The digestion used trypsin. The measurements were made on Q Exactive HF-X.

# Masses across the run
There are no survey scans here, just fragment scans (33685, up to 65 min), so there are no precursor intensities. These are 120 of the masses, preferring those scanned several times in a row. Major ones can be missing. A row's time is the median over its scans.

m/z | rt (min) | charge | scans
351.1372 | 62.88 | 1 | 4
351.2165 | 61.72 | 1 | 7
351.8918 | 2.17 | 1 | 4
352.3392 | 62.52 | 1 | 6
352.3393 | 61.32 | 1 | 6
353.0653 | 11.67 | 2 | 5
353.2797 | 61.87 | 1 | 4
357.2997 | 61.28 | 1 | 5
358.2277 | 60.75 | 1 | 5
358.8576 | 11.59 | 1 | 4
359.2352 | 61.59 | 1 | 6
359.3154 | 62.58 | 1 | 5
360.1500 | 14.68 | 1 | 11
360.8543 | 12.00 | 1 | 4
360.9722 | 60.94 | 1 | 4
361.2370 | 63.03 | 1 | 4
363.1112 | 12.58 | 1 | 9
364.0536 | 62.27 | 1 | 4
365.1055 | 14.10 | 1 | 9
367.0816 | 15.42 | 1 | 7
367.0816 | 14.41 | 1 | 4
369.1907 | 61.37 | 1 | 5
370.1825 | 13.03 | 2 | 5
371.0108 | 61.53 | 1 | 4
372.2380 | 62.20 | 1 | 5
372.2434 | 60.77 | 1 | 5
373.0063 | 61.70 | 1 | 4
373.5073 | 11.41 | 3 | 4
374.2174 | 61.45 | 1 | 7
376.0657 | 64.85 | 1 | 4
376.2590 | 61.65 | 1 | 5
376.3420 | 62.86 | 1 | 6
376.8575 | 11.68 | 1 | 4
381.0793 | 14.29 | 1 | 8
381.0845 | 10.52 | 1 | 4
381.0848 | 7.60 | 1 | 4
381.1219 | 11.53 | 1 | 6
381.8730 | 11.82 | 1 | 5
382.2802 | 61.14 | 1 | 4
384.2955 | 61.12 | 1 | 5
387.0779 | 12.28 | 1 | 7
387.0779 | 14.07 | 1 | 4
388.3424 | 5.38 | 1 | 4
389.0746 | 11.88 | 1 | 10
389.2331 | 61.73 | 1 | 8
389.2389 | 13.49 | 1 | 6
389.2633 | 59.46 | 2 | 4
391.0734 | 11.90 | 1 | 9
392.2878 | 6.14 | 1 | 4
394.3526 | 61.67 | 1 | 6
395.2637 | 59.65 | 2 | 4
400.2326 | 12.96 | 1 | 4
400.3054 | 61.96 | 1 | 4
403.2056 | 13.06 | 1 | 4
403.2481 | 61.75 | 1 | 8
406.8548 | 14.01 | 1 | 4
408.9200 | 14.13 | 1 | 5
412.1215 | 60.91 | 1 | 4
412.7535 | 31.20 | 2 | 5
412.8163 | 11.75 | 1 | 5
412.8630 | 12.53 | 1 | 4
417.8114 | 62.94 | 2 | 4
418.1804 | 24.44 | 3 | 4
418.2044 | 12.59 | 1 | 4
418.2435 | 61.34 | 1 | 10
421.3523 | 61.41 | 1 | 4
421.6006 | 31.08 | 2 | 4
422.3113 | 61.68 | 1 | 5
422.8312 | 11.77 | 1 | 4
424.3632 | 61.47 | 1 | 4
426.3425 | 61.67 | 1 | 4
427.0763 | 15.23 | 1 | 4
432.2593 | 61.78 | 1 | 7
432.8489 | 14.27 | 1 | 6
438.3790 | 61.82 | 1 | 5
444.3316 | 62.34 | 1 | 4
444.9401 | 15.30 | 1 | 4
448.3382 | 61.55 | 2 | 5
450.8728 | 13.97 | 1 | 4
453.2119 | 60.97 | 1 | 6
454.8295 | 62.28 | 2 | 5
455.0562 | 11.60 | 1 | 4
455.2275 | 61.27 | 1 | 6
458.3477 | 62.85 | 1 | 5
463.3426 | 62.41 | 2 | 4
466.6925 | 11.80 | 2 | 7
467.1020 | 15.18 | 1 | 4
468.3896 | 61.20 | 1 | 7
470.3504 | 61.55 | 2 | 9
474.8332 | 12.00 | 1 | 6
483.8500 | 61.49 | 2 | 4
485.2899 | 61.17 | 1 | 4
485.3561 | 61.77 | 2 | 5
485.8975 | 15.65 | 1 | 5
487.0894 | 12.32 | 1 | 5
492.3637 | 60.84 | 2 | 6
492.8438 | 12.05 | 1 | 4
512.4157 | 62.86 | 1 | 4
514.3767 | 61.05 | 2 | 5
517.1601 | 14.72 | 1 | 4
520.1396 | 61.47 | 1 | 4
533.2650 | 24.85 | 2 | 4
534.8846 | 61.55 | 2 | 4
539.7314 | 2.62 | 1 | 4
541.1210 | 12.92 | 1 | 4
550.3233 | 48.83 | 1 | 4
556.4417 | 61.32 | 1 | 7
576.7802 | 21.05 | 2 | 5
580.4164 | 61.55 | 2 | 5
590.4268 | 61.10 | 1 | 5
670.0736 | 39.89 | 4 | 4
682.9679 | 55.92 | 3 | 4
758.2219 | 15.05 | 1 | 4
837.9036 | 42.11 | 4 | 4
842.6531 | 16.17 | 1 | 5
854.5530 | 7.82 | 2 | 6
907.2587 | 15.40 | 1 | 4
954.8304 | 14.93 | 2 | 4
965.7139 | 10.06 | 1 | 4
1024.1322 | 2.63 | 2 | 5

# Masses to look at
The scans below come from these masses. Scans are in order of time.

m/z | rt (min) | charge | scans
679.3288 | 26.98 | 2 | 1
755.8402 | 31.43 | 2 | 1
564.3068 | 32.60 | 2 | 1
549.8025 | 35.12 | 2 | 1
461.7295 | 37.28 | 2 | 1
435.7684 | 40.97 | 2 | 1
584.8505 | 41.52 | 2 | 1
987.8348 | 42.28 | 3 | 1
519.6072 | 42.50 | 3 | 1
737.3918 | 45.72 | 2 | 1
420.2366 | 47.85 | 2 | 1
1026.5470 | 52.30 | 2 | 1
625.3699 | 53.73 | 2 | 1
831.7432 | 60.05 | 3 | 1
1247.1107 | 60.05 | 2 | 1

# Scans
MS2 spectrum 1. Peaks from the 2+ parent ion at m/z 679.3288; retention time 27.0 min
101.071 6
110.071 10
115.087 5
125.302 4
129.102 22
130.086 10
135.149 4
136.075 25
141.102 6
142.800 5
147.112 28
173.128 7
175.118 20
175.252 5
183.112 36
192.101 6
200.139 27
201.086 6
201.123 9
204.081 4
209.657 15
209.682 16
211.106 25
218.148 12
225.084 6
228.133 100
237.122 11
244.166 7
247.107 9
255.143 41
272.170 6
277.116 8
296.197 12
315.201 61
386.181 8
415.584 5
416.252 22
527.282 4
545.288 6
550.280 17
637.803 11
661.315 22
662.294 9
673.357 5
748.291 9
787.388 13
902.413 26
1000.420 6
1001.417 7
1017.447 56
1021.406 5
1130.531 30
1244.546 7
Ions assigned: immonium Q at 101.071, y1-H2O+ at 129.102, y1-NH3+ at 130.086, y1+ at 147.112, a2+ at 200.139, y2-NH3+ at 201.123, b2-NH3+ at 211.106, y2+ at 218.148, b2+ at 228.133, y3+ at 315.201, y4+ at 416.252, y5-H2O+ at 527.282, y5+ at 545.288, y6+ at 673.357, y7+ at 787.388, y8+ at 902.413, y9-NH3+ at 1000.420, y9+ at 1017.447, y10+ at 1130.531
Call: LNIDDNQETPAK 90%

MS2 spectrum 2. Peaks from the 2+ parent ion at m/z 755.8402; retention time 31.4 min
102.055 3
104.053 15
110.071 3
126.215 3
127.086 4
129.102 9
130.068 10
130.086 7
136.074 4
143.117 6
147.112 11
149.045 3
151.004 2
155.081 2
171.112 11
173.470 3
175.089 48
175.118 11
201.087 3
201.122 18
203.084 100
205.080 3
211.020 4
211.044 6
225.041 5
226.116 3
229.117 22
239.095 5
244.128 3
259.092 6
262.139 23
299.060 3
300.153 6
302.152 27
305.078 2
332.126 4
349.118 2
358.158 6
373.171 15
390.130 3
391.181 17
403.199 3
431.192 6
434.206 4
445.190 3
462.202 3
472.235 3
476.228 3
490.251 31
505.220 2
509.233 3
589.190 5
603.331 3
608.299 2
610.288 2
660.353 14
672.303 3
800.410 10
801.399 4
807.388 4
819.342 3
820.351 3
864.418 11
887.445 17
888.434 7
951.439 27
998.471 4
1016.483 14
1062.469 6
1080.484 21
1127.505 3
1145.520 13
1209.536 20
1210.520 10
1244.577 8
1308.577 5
Ions assigned: immonium E at 102.055, immonium M at 104.053, y1-H2O+ at 129.102, y1-NH3+ at 130.086, int. AV-CO at 143.117, y1+ at 147.112, int. AV at 171.112, a2+ at 175.089, int. VE-CO at 201.122, b2+ at 203.084, int. VE at 229.117, y2-H2O+ at 244.128, int. EE at 259.092, y2+ at 262.139, int. AVE at 300.153, b3+ at 302.152, int. SGM(ox)G at 349.118, int. VEE at 358.158, y3-H2O+ at 373.171, y3+ at 391.181, a4+ at 403.199, b4+ at 431.192, int. VEES at 445.190, y4-H2O+ at 472.235, y9++ at 476.228, y4+ at 490.251, y5+ at 603.331, y6+ at 660.353, y8-CH4SO+ at 800.410, y7+ at 807.388, y9-CH4SO+ at 887.445, y9+ at 951.439, y10-CH4SO+ at 1016.483, y10-H2O+ at 1062.469, y10+ at 1080.484, y11-CH4SO+ at 1145.520, y11+ at 1209.536
Call: MAVEESGM(ox)GIVEDK 99%

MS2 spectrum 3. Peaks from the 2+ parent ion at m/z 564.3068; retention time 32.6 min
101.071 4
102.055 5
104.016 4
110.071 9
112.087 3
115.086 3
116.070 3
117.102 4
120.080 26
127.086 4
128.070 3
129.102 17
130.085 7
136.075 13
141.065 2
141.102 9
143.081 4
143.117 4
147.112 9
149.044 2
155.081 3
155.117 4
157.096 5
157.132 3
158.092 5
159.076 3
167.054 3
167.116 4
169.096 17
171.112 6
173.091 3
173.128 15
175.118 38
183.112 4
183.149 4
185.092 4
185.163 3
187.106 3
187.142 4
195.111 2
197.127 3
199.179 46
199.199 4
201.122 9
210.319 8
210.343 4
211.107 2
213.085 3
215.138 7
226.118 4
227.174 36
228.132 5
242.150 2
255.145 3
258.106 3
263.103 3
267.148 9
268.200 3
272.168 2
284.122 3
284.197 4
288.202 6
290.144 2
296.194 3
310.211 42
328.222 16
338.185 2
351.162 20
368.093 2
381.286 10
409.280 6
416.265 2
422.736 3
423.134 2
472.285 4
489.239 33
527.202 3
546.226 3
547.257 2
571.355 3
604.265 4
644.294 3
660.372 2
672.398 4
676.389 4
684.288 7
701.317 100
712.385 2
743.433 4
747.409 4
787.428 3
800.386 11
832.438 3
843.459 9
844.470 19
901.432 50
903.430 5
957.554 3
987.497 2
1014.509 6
Ions assigned: immonium Q at 101.071, immonium R-NH3 at 112.087, y1-NH3+ at 158.092, int. TV-CO at 173.128, y1+ at 175.118, int. TV-H2O at 183.112, int. PD-CO at 185.092, int. LT-CO at 187.142, int. VP at 197.127, a2+ at 199.179, int. TV at 201.122, int. PD at 213.085, int. LT at 215.138, b2+ at 227.174, int. PDA at 284.122, y2+ at 290.144, b3-H2O+ at 310.211, b3+ at 328.222, y6++ at 351.162, b4-H2O+ at 409.280, y4+ at 489.239, y5+ at 604.265, y6-NH3+ at 684.288, y6+ at 701.317, y7+ at 800.386, y8+ at 901.432, y9+ at 1014.509
Call: ILTVPDAQDR 99%

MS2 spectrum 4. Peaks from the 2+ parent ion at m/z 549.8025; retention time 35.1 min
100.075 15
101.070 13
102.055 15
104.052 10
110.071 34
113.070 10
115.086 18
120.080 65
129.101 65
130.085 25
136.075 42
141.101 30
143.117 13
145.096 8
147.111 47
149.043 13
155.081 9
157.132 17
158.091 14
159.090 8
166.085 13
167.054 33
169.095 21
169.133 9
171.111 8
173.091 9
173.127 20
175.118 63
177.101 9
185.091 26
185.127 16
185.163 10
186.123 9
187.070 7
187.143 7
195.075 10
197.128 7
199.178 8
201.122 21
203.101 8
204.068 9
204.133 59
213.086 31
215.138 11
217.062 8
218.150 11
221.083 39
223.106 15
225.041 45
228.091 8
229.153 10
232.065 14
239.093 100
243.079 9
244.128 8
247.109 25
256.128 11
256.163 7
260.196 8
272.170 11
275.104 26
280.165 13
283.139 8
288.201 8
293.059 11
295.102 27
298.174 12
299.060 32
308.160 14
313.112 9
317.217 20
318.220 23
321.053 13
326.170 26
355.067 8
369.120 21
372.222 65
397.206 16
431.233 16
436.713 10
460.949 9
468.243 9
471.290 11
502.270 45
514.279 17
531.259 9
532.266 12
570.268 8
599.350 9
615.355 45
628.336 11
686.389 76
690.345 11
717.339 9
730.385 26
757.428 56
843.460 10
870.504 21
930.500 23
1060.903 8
Ions assigned: immonium Q at 101.070, immonium M at 104.052, y1-H2O+ at 129.101, y1-NH3+ at 130.085, a2+ at 141.101, y1+ at 147.111, b2+ at 169.095, y2-NH3+ at 201.122, y2+ at 218.150, b3+ at 256.128, y4+ at 372.222, y5+ at 471.290, y10++ at 514.279, y6+ at 599.350, y7+ at 730.385, y8+ at 843.460, y9+ at 930.500
Call: APSIMQVPGAK 99%

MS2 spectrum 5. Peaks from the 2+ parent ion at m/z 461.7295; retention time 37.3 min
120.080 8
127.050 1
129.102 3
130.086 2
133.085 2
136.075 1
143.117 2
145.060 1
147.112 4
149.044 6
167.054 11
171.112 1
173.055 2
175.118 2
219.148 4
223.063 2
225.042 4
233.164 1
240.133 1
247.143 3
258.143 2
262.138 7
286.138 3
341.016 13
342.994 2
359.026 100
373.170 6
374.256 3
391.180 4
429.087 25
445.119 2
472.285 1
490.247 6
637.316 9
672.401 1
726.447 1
Ions assigned: immonium F at 120.080, y1-H2O+ at 129.102, y1-NH3+ at 130.086, a2+ at 145.060, y1+ at 147.112, b2+ at 173.055, a3+ at 258.143, y2+ at 262.138, b3+ at 286.138, y3-H2O+ at 373.170, y3+ at 391.180, y4+ at 490.247, y5+ at 637.316
Call: DGLFVEDK 99%

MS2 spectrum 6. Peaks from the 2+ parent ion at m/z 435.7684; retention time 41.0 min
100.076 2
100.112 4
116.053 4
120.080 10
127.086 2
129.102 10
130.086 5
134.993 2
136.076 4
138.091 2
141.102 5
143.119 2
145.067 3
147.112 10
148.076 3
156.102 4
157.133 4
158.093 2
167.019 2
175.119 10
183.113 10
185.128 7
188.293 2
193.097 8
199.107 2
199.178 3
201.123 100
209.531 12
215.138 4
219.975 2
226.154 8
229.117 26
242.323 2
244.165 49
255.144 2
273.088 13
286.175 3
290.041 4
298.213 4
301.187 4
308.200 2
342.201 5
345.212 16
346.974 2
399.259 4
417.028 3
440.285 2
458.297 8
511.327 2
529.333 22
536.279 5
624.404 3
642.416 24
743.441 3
Ions assigned: y1-H2O+ at 129.102, y1-NH3+ at 130.086, y1+ at 147.112, int. LA-CO at 157.133, int. LA at 185.128, int. TP at 199.107, a2+ at 201.123, int. IT at 215.138, y2-H2O+ at 226.154, b2+ at 229.117, y2+ at 244.165, int. AIT at 286.175, int. LLA at 298.213, b3+ at 342.201, y3+ at 345.212, int. LAIT at 399.259, y4-H2O+ at 440.285, y4+ at 458.297, y5-H2O+ at 511.327, y5+ at 529.333, y6-H2O+ at 624.404, y6+ at 642.416
Call: DLLAITPK 99%

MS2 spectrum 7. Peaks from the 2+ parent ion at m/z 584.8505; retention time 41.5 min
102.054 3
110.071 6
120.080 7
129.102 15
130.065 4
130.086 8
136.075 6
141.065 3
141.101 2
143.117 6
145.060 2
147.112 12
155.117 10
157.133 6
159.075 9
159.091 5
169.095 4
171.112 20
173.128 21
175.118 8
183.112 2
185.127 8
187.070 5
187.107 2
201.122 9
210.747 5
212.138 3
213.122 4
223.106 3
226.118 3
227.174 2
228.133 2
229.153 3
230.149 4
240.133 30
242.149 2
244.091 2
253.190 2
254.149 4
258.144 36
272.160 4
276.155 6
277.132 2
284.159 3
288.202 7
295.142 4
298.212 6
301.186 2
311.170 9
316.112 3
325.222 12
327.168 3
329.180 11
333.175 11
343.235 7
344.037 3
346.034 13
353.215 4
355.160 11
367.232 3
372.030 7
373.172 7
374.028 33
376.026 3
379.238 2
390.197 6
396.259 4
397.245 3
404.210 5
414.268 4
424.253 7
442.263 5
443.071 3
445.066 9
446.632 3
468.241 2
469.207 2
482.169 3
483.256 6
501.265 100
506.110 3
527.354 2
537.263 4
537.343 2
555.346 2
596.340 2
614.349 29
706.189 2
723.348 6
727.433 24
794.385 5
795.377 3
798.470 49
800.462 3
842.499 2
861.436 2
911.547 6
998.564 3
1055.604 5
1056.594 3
Ions assigned: immonium E at 102.054, y1-H2O+ at 129.102, y1-NH3+ at 130.086, int. PA-CO at 141.101, a2+ at 143.117, int. GS at 145.060, y1+ at 147.112, int. IA-CO at 157.133, int. GE-CO at 159.075, int. PA at 169.095, b2+ at 171.112, int. SI-CO at 173.128, int. SI-H2O at 183.112, int. IA at 185.127, int. GE at 187.070, int. SI at 201.122, int. PAG at 226.118, int. LL at 227.174, a3+ at 230.149, b3-H2O+ at 240.133, int. SIA-H2O at 254.149, b3+ at 258.144, int. SIA at 272.160, y2+ at 276.155, int. IAL at 298.212, int. GSIA at 329.180, y3+ at 333.175, b4-H2O+ at 353.215, int. PAGE at 355.160, y4+ at 404.210, a5+ at 414.268, b5-H2O+ at 424.253, b5+ at 442.263, y5-H2O+ at 483.256, y5+ at 501.265, a6+ at 527.354, b6-H2O+ at 537.343, b6+ at 555.346, y6-H2O+ at 596.340, y6+ at 614.349, y7+ at 727.433, y8+ at 798.470, y9+ at 911.547, y11+ at 1055.604
Call: LGSIALLPAGEK 99%

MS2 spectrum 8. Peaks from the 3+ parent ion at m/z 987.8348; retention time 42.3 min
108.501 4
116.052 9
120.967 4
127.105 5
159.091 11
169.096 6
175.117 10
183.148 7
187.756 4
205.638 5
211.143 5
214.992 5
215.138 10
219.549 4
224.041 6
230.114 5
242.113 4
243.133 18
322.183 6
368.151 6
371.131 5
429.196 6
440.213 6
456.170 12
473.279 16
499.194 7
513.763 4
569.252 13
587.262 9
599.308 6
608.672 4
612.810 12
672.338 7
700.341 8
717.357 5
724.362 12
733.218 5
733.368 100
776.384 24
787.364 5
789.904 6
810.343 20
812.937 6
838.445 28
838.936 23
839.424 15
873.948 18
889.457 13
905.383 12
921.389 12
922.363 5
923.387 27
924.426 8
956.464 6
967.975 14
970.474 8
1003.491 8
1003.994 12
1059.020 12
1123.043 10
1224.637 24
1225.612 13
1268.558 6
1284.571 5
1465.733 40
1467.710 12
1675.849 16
Ions assigned: int. AP at 169.096, y1+ at 175.117, int. PL-CO at 183.148, int. PL at 211.143, a2+ at 215.138, int. PGS at 242.113, b2+ at 243.133, b4+ at 429.196, int. PGSPT at 440.213, y4+ at 473.279, y9++ at 513.763, b6-H2O+ at 569.252, b6+ at 587.262, y11++ at 612.810, y6-NH3+ at 672.338, b7+ at 700.341, y14-H2O++ at 724.362, y14++ at 733.368, y7+ at 776.384, y15++ at 789.904, y16++ at 838.445, y17++ at 873.948, y8+ at 889.457, b9+ at 956.464, y19++ at 967.975, y20++ at 1003.491, y20++ iso1 at 1003.994, y21-NH3++ at 1059.020, y22-NH3++ at 1123.043, y11+ at 1224.637, b13-H2O+ at 1268.558, y14+ at 1465.733, y16+ at 1675.849
Call: IEADGTLQQAGMAPLPGSPTHISTDLQGR 90%

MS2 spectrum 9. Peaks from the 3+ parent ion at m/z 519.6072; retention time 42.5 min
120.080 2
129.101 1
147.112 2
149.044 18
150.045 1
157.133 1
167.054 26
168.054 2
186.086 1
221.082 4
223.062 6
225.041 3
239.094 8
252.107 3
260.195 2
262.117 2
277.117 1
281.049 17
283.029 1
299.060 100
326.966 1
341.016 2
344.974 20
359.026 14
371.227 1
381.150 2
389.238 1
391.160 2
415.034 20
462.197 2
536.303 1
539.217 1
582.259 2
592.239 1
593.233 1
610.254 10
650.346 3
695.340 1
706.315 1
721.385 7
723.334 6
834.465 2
Ions assigned: immonium F at 120.080, y1-H2O+ at 129.101, y1+ at 147.112, b2+ at 252.107, y2+ at 260.195, y3-H2O+ at 371.227, b3+ at 381.150, y3+ at 389.238, y4+ at 536.303, b5+ at 539.217, a6+ at 582.259, b6-H2O+ at 592.239, b6-NH3+ at 593.233, b6+ at 610.254, y5+ at 650.346, a7+ at 695.340, b7-NH3+ at 706.315, y6+ at 721.385, b7+ at 723.334, y7+ at 834.465
Call: NHETGALIANFELK 99%

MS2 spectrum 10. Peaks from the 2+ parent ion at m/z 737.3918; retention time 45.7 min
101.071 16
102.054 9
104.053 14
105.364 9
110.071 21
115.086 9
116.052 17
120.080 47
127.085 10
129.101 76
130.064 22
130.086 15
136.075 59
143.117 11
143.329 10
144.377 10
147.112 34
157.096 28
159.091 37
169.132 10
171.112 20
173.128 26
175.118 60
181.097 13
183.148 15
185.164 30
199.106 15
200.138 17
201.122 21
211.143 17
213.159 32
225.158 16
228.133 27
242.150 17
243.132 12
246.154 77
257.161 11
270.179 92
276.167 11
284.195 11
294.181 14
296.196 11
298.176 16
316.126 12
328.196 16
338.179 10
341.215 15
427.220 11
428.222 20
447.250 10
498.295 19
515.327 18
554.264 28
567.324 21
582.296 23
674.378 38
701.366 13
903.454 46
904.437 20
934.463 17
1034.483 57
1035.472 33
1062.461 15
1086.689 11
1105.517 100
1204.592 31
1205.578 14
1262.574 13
Ions assigned: immonium M at 104.053, a2+ at 129.101, b2+ at 157.096, y1+ at 175.118, y2+ at 246.154, b3+ at 270.179, int. LVA at 284.195, y6+ at 674.378, y8+ at 903.454, y9+ at 1034.483, y10+ at 1105.517, y11+ at 1204.592
Call: GVLVAMNDTVLDAR 99%

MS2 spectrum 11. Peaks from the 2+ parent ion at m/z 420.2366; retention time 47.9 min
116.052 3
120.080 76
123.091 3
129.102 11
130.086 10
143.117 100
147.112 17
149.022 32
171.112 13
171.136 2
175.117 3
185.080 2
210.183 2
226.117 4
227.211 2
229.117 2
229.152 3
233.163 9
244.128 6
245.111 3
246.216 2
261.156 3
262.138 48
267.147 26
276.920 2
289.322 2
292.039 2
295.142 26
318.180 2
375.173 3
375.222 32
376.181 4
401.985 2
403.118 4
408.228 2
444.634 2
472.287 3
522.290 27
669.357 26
Ions assigned: immonium F at 120.080, y1-H2O+ at 129.102, y1-NH3+ at 130.086, a2+ at 143.117, y1+ at 147.112, b2+ at 171.112, int. ID at 229.117, int. LF-CO at 233.163, y2-H2O+ at 244.128, y2-NH3+ at 245.111, int. LF at 261.156, y2+ at 262.138, int. FF-CO at 267.147, int. FF at 295.142, b3+ at 318.180, y3+ at 375.222, int. LFF at 408.228, y4+ at 522.290, y5+ at 669.357
Call: GLFFIDK 99%

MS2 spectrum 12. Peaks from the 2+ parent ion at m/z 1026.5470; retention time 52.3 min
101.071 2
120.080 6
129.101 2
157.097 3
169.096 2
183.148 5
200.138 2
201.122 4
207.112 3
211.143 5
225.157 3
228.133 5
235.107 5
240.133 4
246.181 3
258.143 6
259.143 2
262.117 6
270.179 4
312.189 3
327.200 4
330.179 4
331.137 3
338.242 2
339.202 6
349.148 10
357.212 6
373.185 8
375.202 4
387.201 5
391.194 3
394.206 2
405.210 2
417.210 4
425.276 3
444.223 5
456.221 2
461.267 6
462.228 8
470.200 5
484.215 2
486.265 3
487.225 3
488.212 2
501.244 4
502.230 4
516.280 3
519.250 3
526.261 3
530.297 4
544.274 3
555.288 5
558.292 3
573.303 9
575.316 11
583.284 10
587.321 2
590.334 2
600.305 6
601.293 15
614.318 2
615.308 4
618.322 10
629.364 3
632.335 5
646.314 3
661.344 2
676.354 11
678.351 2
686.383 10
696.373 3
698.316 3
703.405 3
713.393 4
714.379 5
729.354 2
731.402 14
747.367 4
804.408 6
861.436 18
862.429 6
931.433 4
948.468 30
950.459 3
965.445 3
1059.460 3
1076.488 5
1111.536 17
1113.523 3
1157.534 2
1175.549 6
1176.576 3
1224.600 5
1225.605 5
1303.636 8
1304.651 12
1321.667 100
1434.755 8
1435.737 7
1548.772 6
Ions assigned: immonium Q at 101.071, immonium F at 120.080, a2+ at 129.101, b2+ at 157.097, int. LP-CO at 183.148, int. NL-CO at 200.138, int. IS at 201.122, int. SF-CO at 207.112, int. LP at 211.143, int. NL at 228.133, int. SF at 235.107, int. GIS-H2O at 240.133, y2+ at 246.181, int. GIS at 258.143, int. FN at 262.117, b3+ at 270.179, int. SFN-H2O at 331.137, b4-H2O+ at 339.202, int. SFN at 349.148, b4+ at 357.212, int. FNL at 375.202, int. GISF at 405.210, y4+ at 461.267, b5-H2O+ at 486.265, y5-NH3+ at 558.292, y5+ at 575.316, b6-H2O+ at 600.305, b6-NH3+ at 601.293, b6+ at 618.322, y13++ at 661.344, y6+ at 676.354, a7+ at 703.405, b7-H2O+ at 713.393, b7-NH3+ at 714.379, b7+ at 731.402, y8+ at 804.408, y9+ at 861.436, y10-NH3+ at 931.433, y10+ at 948.468, y11+ at 1111.536, y12+ at 1224.600, y12+ iso1 at 1225.605, y13-H2O+ at 1303.636, y13-NH3+ at 1304.651, y13+ at 1321.667, y14+ at 1434.755, y15+ at 1548.772
Call: VGISFNLPLYSGGATNSQVK 50%; or VGLSFNLPLYSGGATNSQVK 50%

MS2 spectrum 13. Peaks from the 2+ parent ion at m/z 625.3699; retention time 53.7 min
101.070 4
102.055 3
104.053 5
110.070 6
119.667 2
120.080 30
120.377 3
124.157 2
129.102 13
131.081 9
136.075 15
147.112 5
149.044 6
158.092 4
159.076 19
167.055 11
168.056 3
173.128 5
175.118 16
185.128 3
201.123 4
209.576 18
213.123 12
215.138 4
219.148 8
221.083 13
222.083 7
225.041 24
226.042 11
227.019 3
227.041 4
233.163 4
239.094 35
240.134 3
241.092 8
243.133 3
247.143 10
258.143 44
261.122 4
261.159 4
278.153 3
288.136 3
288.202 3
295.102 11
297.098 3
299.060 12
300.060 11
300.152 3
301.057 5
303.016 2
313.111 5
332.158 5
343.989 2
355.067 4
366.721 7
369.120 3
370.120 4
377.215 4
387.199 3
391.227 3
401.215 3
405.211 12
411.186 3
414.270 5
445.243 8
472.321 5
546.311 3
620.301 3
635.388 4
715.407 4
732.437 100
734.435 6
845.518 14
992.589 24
Ions assigned: immonium F at 120.080, a2+ at 131.081, immonium Y at 136.075, y1-NH3+ at 158.092, b2+ at 159.076, y1+ at 175.118, int. AL at 185.128, int. VF-CO at 219.148, int. FI-CO at 233.163, b3-H2O+ at 240.134, int. VF at 247.143, b3+ at 258.143, int. PY at 261.122, int. FI at 261.159, y2+ at 288.202, int. PYA at 332.158, y6++ at 366.721, a4+ at 377.215, b4-H2O+ at 387.199, b4+ at 405.211, int. IPYA at 445.243, y4+ at 472.321, y5+ at 635.388, y6-NH3+ at 715.407, y6+ at 732.437, y7+ at 845.518, y8+ at 992.589
Call: SAVFIPYALIR 99%

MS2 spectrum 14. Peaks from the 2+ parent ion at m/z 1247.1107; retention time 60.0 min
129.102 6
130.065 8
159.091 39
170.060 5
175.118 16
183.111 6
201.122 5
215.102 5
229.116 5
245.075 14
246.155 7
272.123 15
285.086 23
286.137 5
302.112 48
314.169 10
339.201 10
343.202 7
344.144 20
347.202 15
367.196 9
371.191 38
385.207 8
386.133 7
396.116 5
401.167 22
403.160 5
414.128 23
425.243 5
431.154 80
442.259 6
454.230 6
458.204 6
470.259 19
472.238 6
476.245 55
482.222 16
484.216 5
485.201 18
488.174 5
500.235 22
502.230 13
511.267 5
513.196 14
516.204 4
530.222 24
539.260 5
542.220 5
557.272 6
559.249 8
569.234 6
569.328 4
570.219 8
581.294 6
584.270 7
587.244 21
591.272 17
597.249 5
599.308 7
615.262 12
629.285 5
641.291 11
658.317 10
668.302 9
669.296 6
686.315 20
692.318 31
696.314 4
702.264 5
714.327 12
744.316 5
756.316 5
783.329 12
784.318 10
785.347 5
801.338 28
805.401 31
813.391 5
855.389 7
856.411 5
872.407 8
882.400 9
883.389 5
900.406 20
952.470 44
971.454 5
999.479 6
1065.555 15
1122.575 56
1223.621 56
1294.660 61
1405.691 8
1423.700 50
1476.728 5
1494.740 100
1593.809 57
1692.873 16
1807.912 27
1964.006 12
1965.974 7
Ions assigned: immonium W at 159.091, y1+ at 175.118, int. EV-CO at 201.122, int. VD at 215.102, int. EV at 229.116, int. N(deam)E at 245.075, y2+ at 246.155, int. GVD at 272.123, b2-NH3+ at 285.086, int. EVG at 286.137, b2+ at 302.112, int. VDV at 314.169, int. N(deam)EV at 344.144, y3+ at 347.202, int. VGVD at 371.191, int. EVGV at 385.207, int. N(deam)EVG at 401.167, a3+ at 403.160, b3-NH3+ at 414.128, b3+ at 431.154, y4+ at 476.245, a4+ at 502.230, b4-NH3+ at 513.196, b4+ at 530.222, a5+ at 559.249, b5-H2O+ at 569.234, b5-NH3+ at 570.219, b5+ at 587.244, y5+ at 591.272, a6+ at 658.317, b6-H2O+ at 668.302, b6+ at 686.315, y6+ at 692.318, b7-H2O+ at 783.329, b7-NH3+ at 784.318, b7+ at 801.338, y7+ at 805.401, a8+ at 872.407, b8-H2O+ at 882.400, b8+ at 900.406, y8+ at 952.470, b9+ at 999.479, y9+ at 1065.555, y10+ at 1122.575, y11+ at 1223.621, y12+ at 1294.660, y13-H2O+ at 1405.691, y13+ at 1423.700, y14-H2O+ at 1476.728, y14+ at 1494.740, y15+ at 1593.809, y16+ at 1692.873, y17+ at 1807.912, y19+ at 1964.006
Call: WN(deam)EVGVDVVAEATGIFLTDETAR 95%

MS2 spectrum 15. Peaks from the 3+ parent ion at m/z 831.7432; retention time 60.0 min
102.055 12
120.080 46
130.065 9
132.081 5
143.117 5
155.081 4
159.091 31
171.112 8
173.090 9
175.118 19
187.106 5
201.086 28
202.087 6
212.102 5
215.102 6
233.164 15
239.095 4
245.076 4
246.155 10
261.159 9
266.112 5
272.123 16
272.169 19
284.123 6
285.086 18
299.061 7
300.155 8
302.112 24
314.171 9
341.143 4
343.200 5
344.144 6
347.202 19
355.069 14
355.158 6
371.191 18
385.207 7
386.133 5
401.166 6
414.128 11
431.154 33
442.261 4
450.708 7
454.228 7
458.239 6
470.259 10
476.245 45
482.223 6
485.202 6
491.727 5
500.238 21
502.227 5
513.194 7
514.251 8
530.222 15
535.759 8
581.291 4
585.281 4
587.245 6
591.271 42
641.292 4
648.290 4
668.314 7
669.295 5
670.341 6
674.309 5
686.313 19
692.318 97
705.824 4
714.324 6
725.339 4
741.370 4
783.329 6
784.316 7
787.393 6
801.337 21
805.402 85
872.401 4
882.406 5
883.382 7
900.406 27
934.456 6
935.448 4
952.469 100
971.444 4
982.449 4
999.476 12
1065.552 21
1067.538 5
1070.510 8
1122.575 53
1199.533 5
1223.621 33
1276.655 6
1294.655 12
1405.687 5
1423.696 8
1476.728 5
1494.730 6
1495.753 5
The same neutral mass as scan 14, in a different charge state and at about the same time. The peaks in common include scan 14's y7+, y8+, y9+, y10+, y11+, y12+, y13+ and y14+.
Ions assigned: immonium E at 102.055, immonium F at 120.080, int. VA-CO at 143.117, int. AT-H2O at 155.081, immonium W at 159.091, int. VA at 171.112, int. AT at 173.090, y1+ at 175.118, int. VD-CO at 187.106, int. AE at 201.086, int. VD at 215.102, int. IF-CO at 233.164, int. N(deam)E at 245.076, y2+ at 246.155, int. IF at 261.159, int. GVD at 272.123, b2-NH3+ at 285.086, int. VAE at 300.155, b2+ at 302.112, int. VDV at 314.171, int. N(deam)EV at 344.144, y3+ at 347.202, int. VGVD at 371.191, int. EVGV at 385.207, int. N(deam)EVG at 401.166, b3-NH3+ at 414.128, b3+ at 431.154, y4-H2O+ at 458.239, y4+ at 476.245, a4+ at 502.227, b4-NH3+ at 513.194, b4+ at 530.222, b5+ at 587.245, y5+ at 591.271, y6-H2O+ at 674.309, b6+ at 686.313, y6+ at 692.318, b7-H2O+ at 783.329, b7-NH3+ at 784.316, y7-H2O+ at 787.393, b7+ at 801.337, y7+ at 805.402, b8-NH3+ at 883.382, b8+ at 900.406, y8-H2O+ at 934.456, y8-NH3+ at 935.448, y8+ at 952.469, b9-NH3+ at 982.449, b9+ at 999.476, y9+ at 1065.552, b10+ at 1070.510, y10+ at 1122.575, y11+ at 1223.621, y12-H2O+ at 1276.655, y12+ at 1294.655, y13-H2O+ at 1405.687, y13+ at 1423.696, y14-H2O+ at 1476.728, y14+ at 1494.730
Call: WN(deam)EVGVDVVAEATGIFLTDETAR 95%

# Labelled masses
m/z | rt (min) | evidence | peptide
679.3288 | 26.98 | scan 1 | LNIDDNQETPAK
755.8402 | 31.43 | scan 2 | MAVEESGM(ox)GIVEDK
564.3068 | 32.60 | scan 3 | ILTVPDAQDR
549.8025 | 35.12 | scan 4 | APSIMQVPGAK
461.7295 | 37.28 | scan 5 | DGLFVEDK
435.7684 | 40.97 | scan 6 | DLLAITPK
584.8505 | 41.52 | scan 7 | LGSIALLPAGEK
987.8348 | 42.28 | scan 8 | IEADGTLQQAGMAPLPGSPTHISTDLQGR
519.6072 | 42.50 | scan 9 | NHETGALIANFELK
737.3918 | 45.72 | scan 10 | GVLVAMNDTVLDAR
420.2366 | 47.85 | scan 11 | GLFFIDK
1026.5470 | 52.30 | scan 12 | VGISFNLPLYSGGATNSQVK (I or L uncertain)
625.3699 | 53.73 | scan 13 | SAVFIPYALIR
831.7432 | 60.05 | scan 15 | WN(deam)EVGVDVVAEATGIFLTDETAR
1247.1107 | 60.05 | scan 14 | WN(deam)EVGVDVVAEATGIFLTDETAR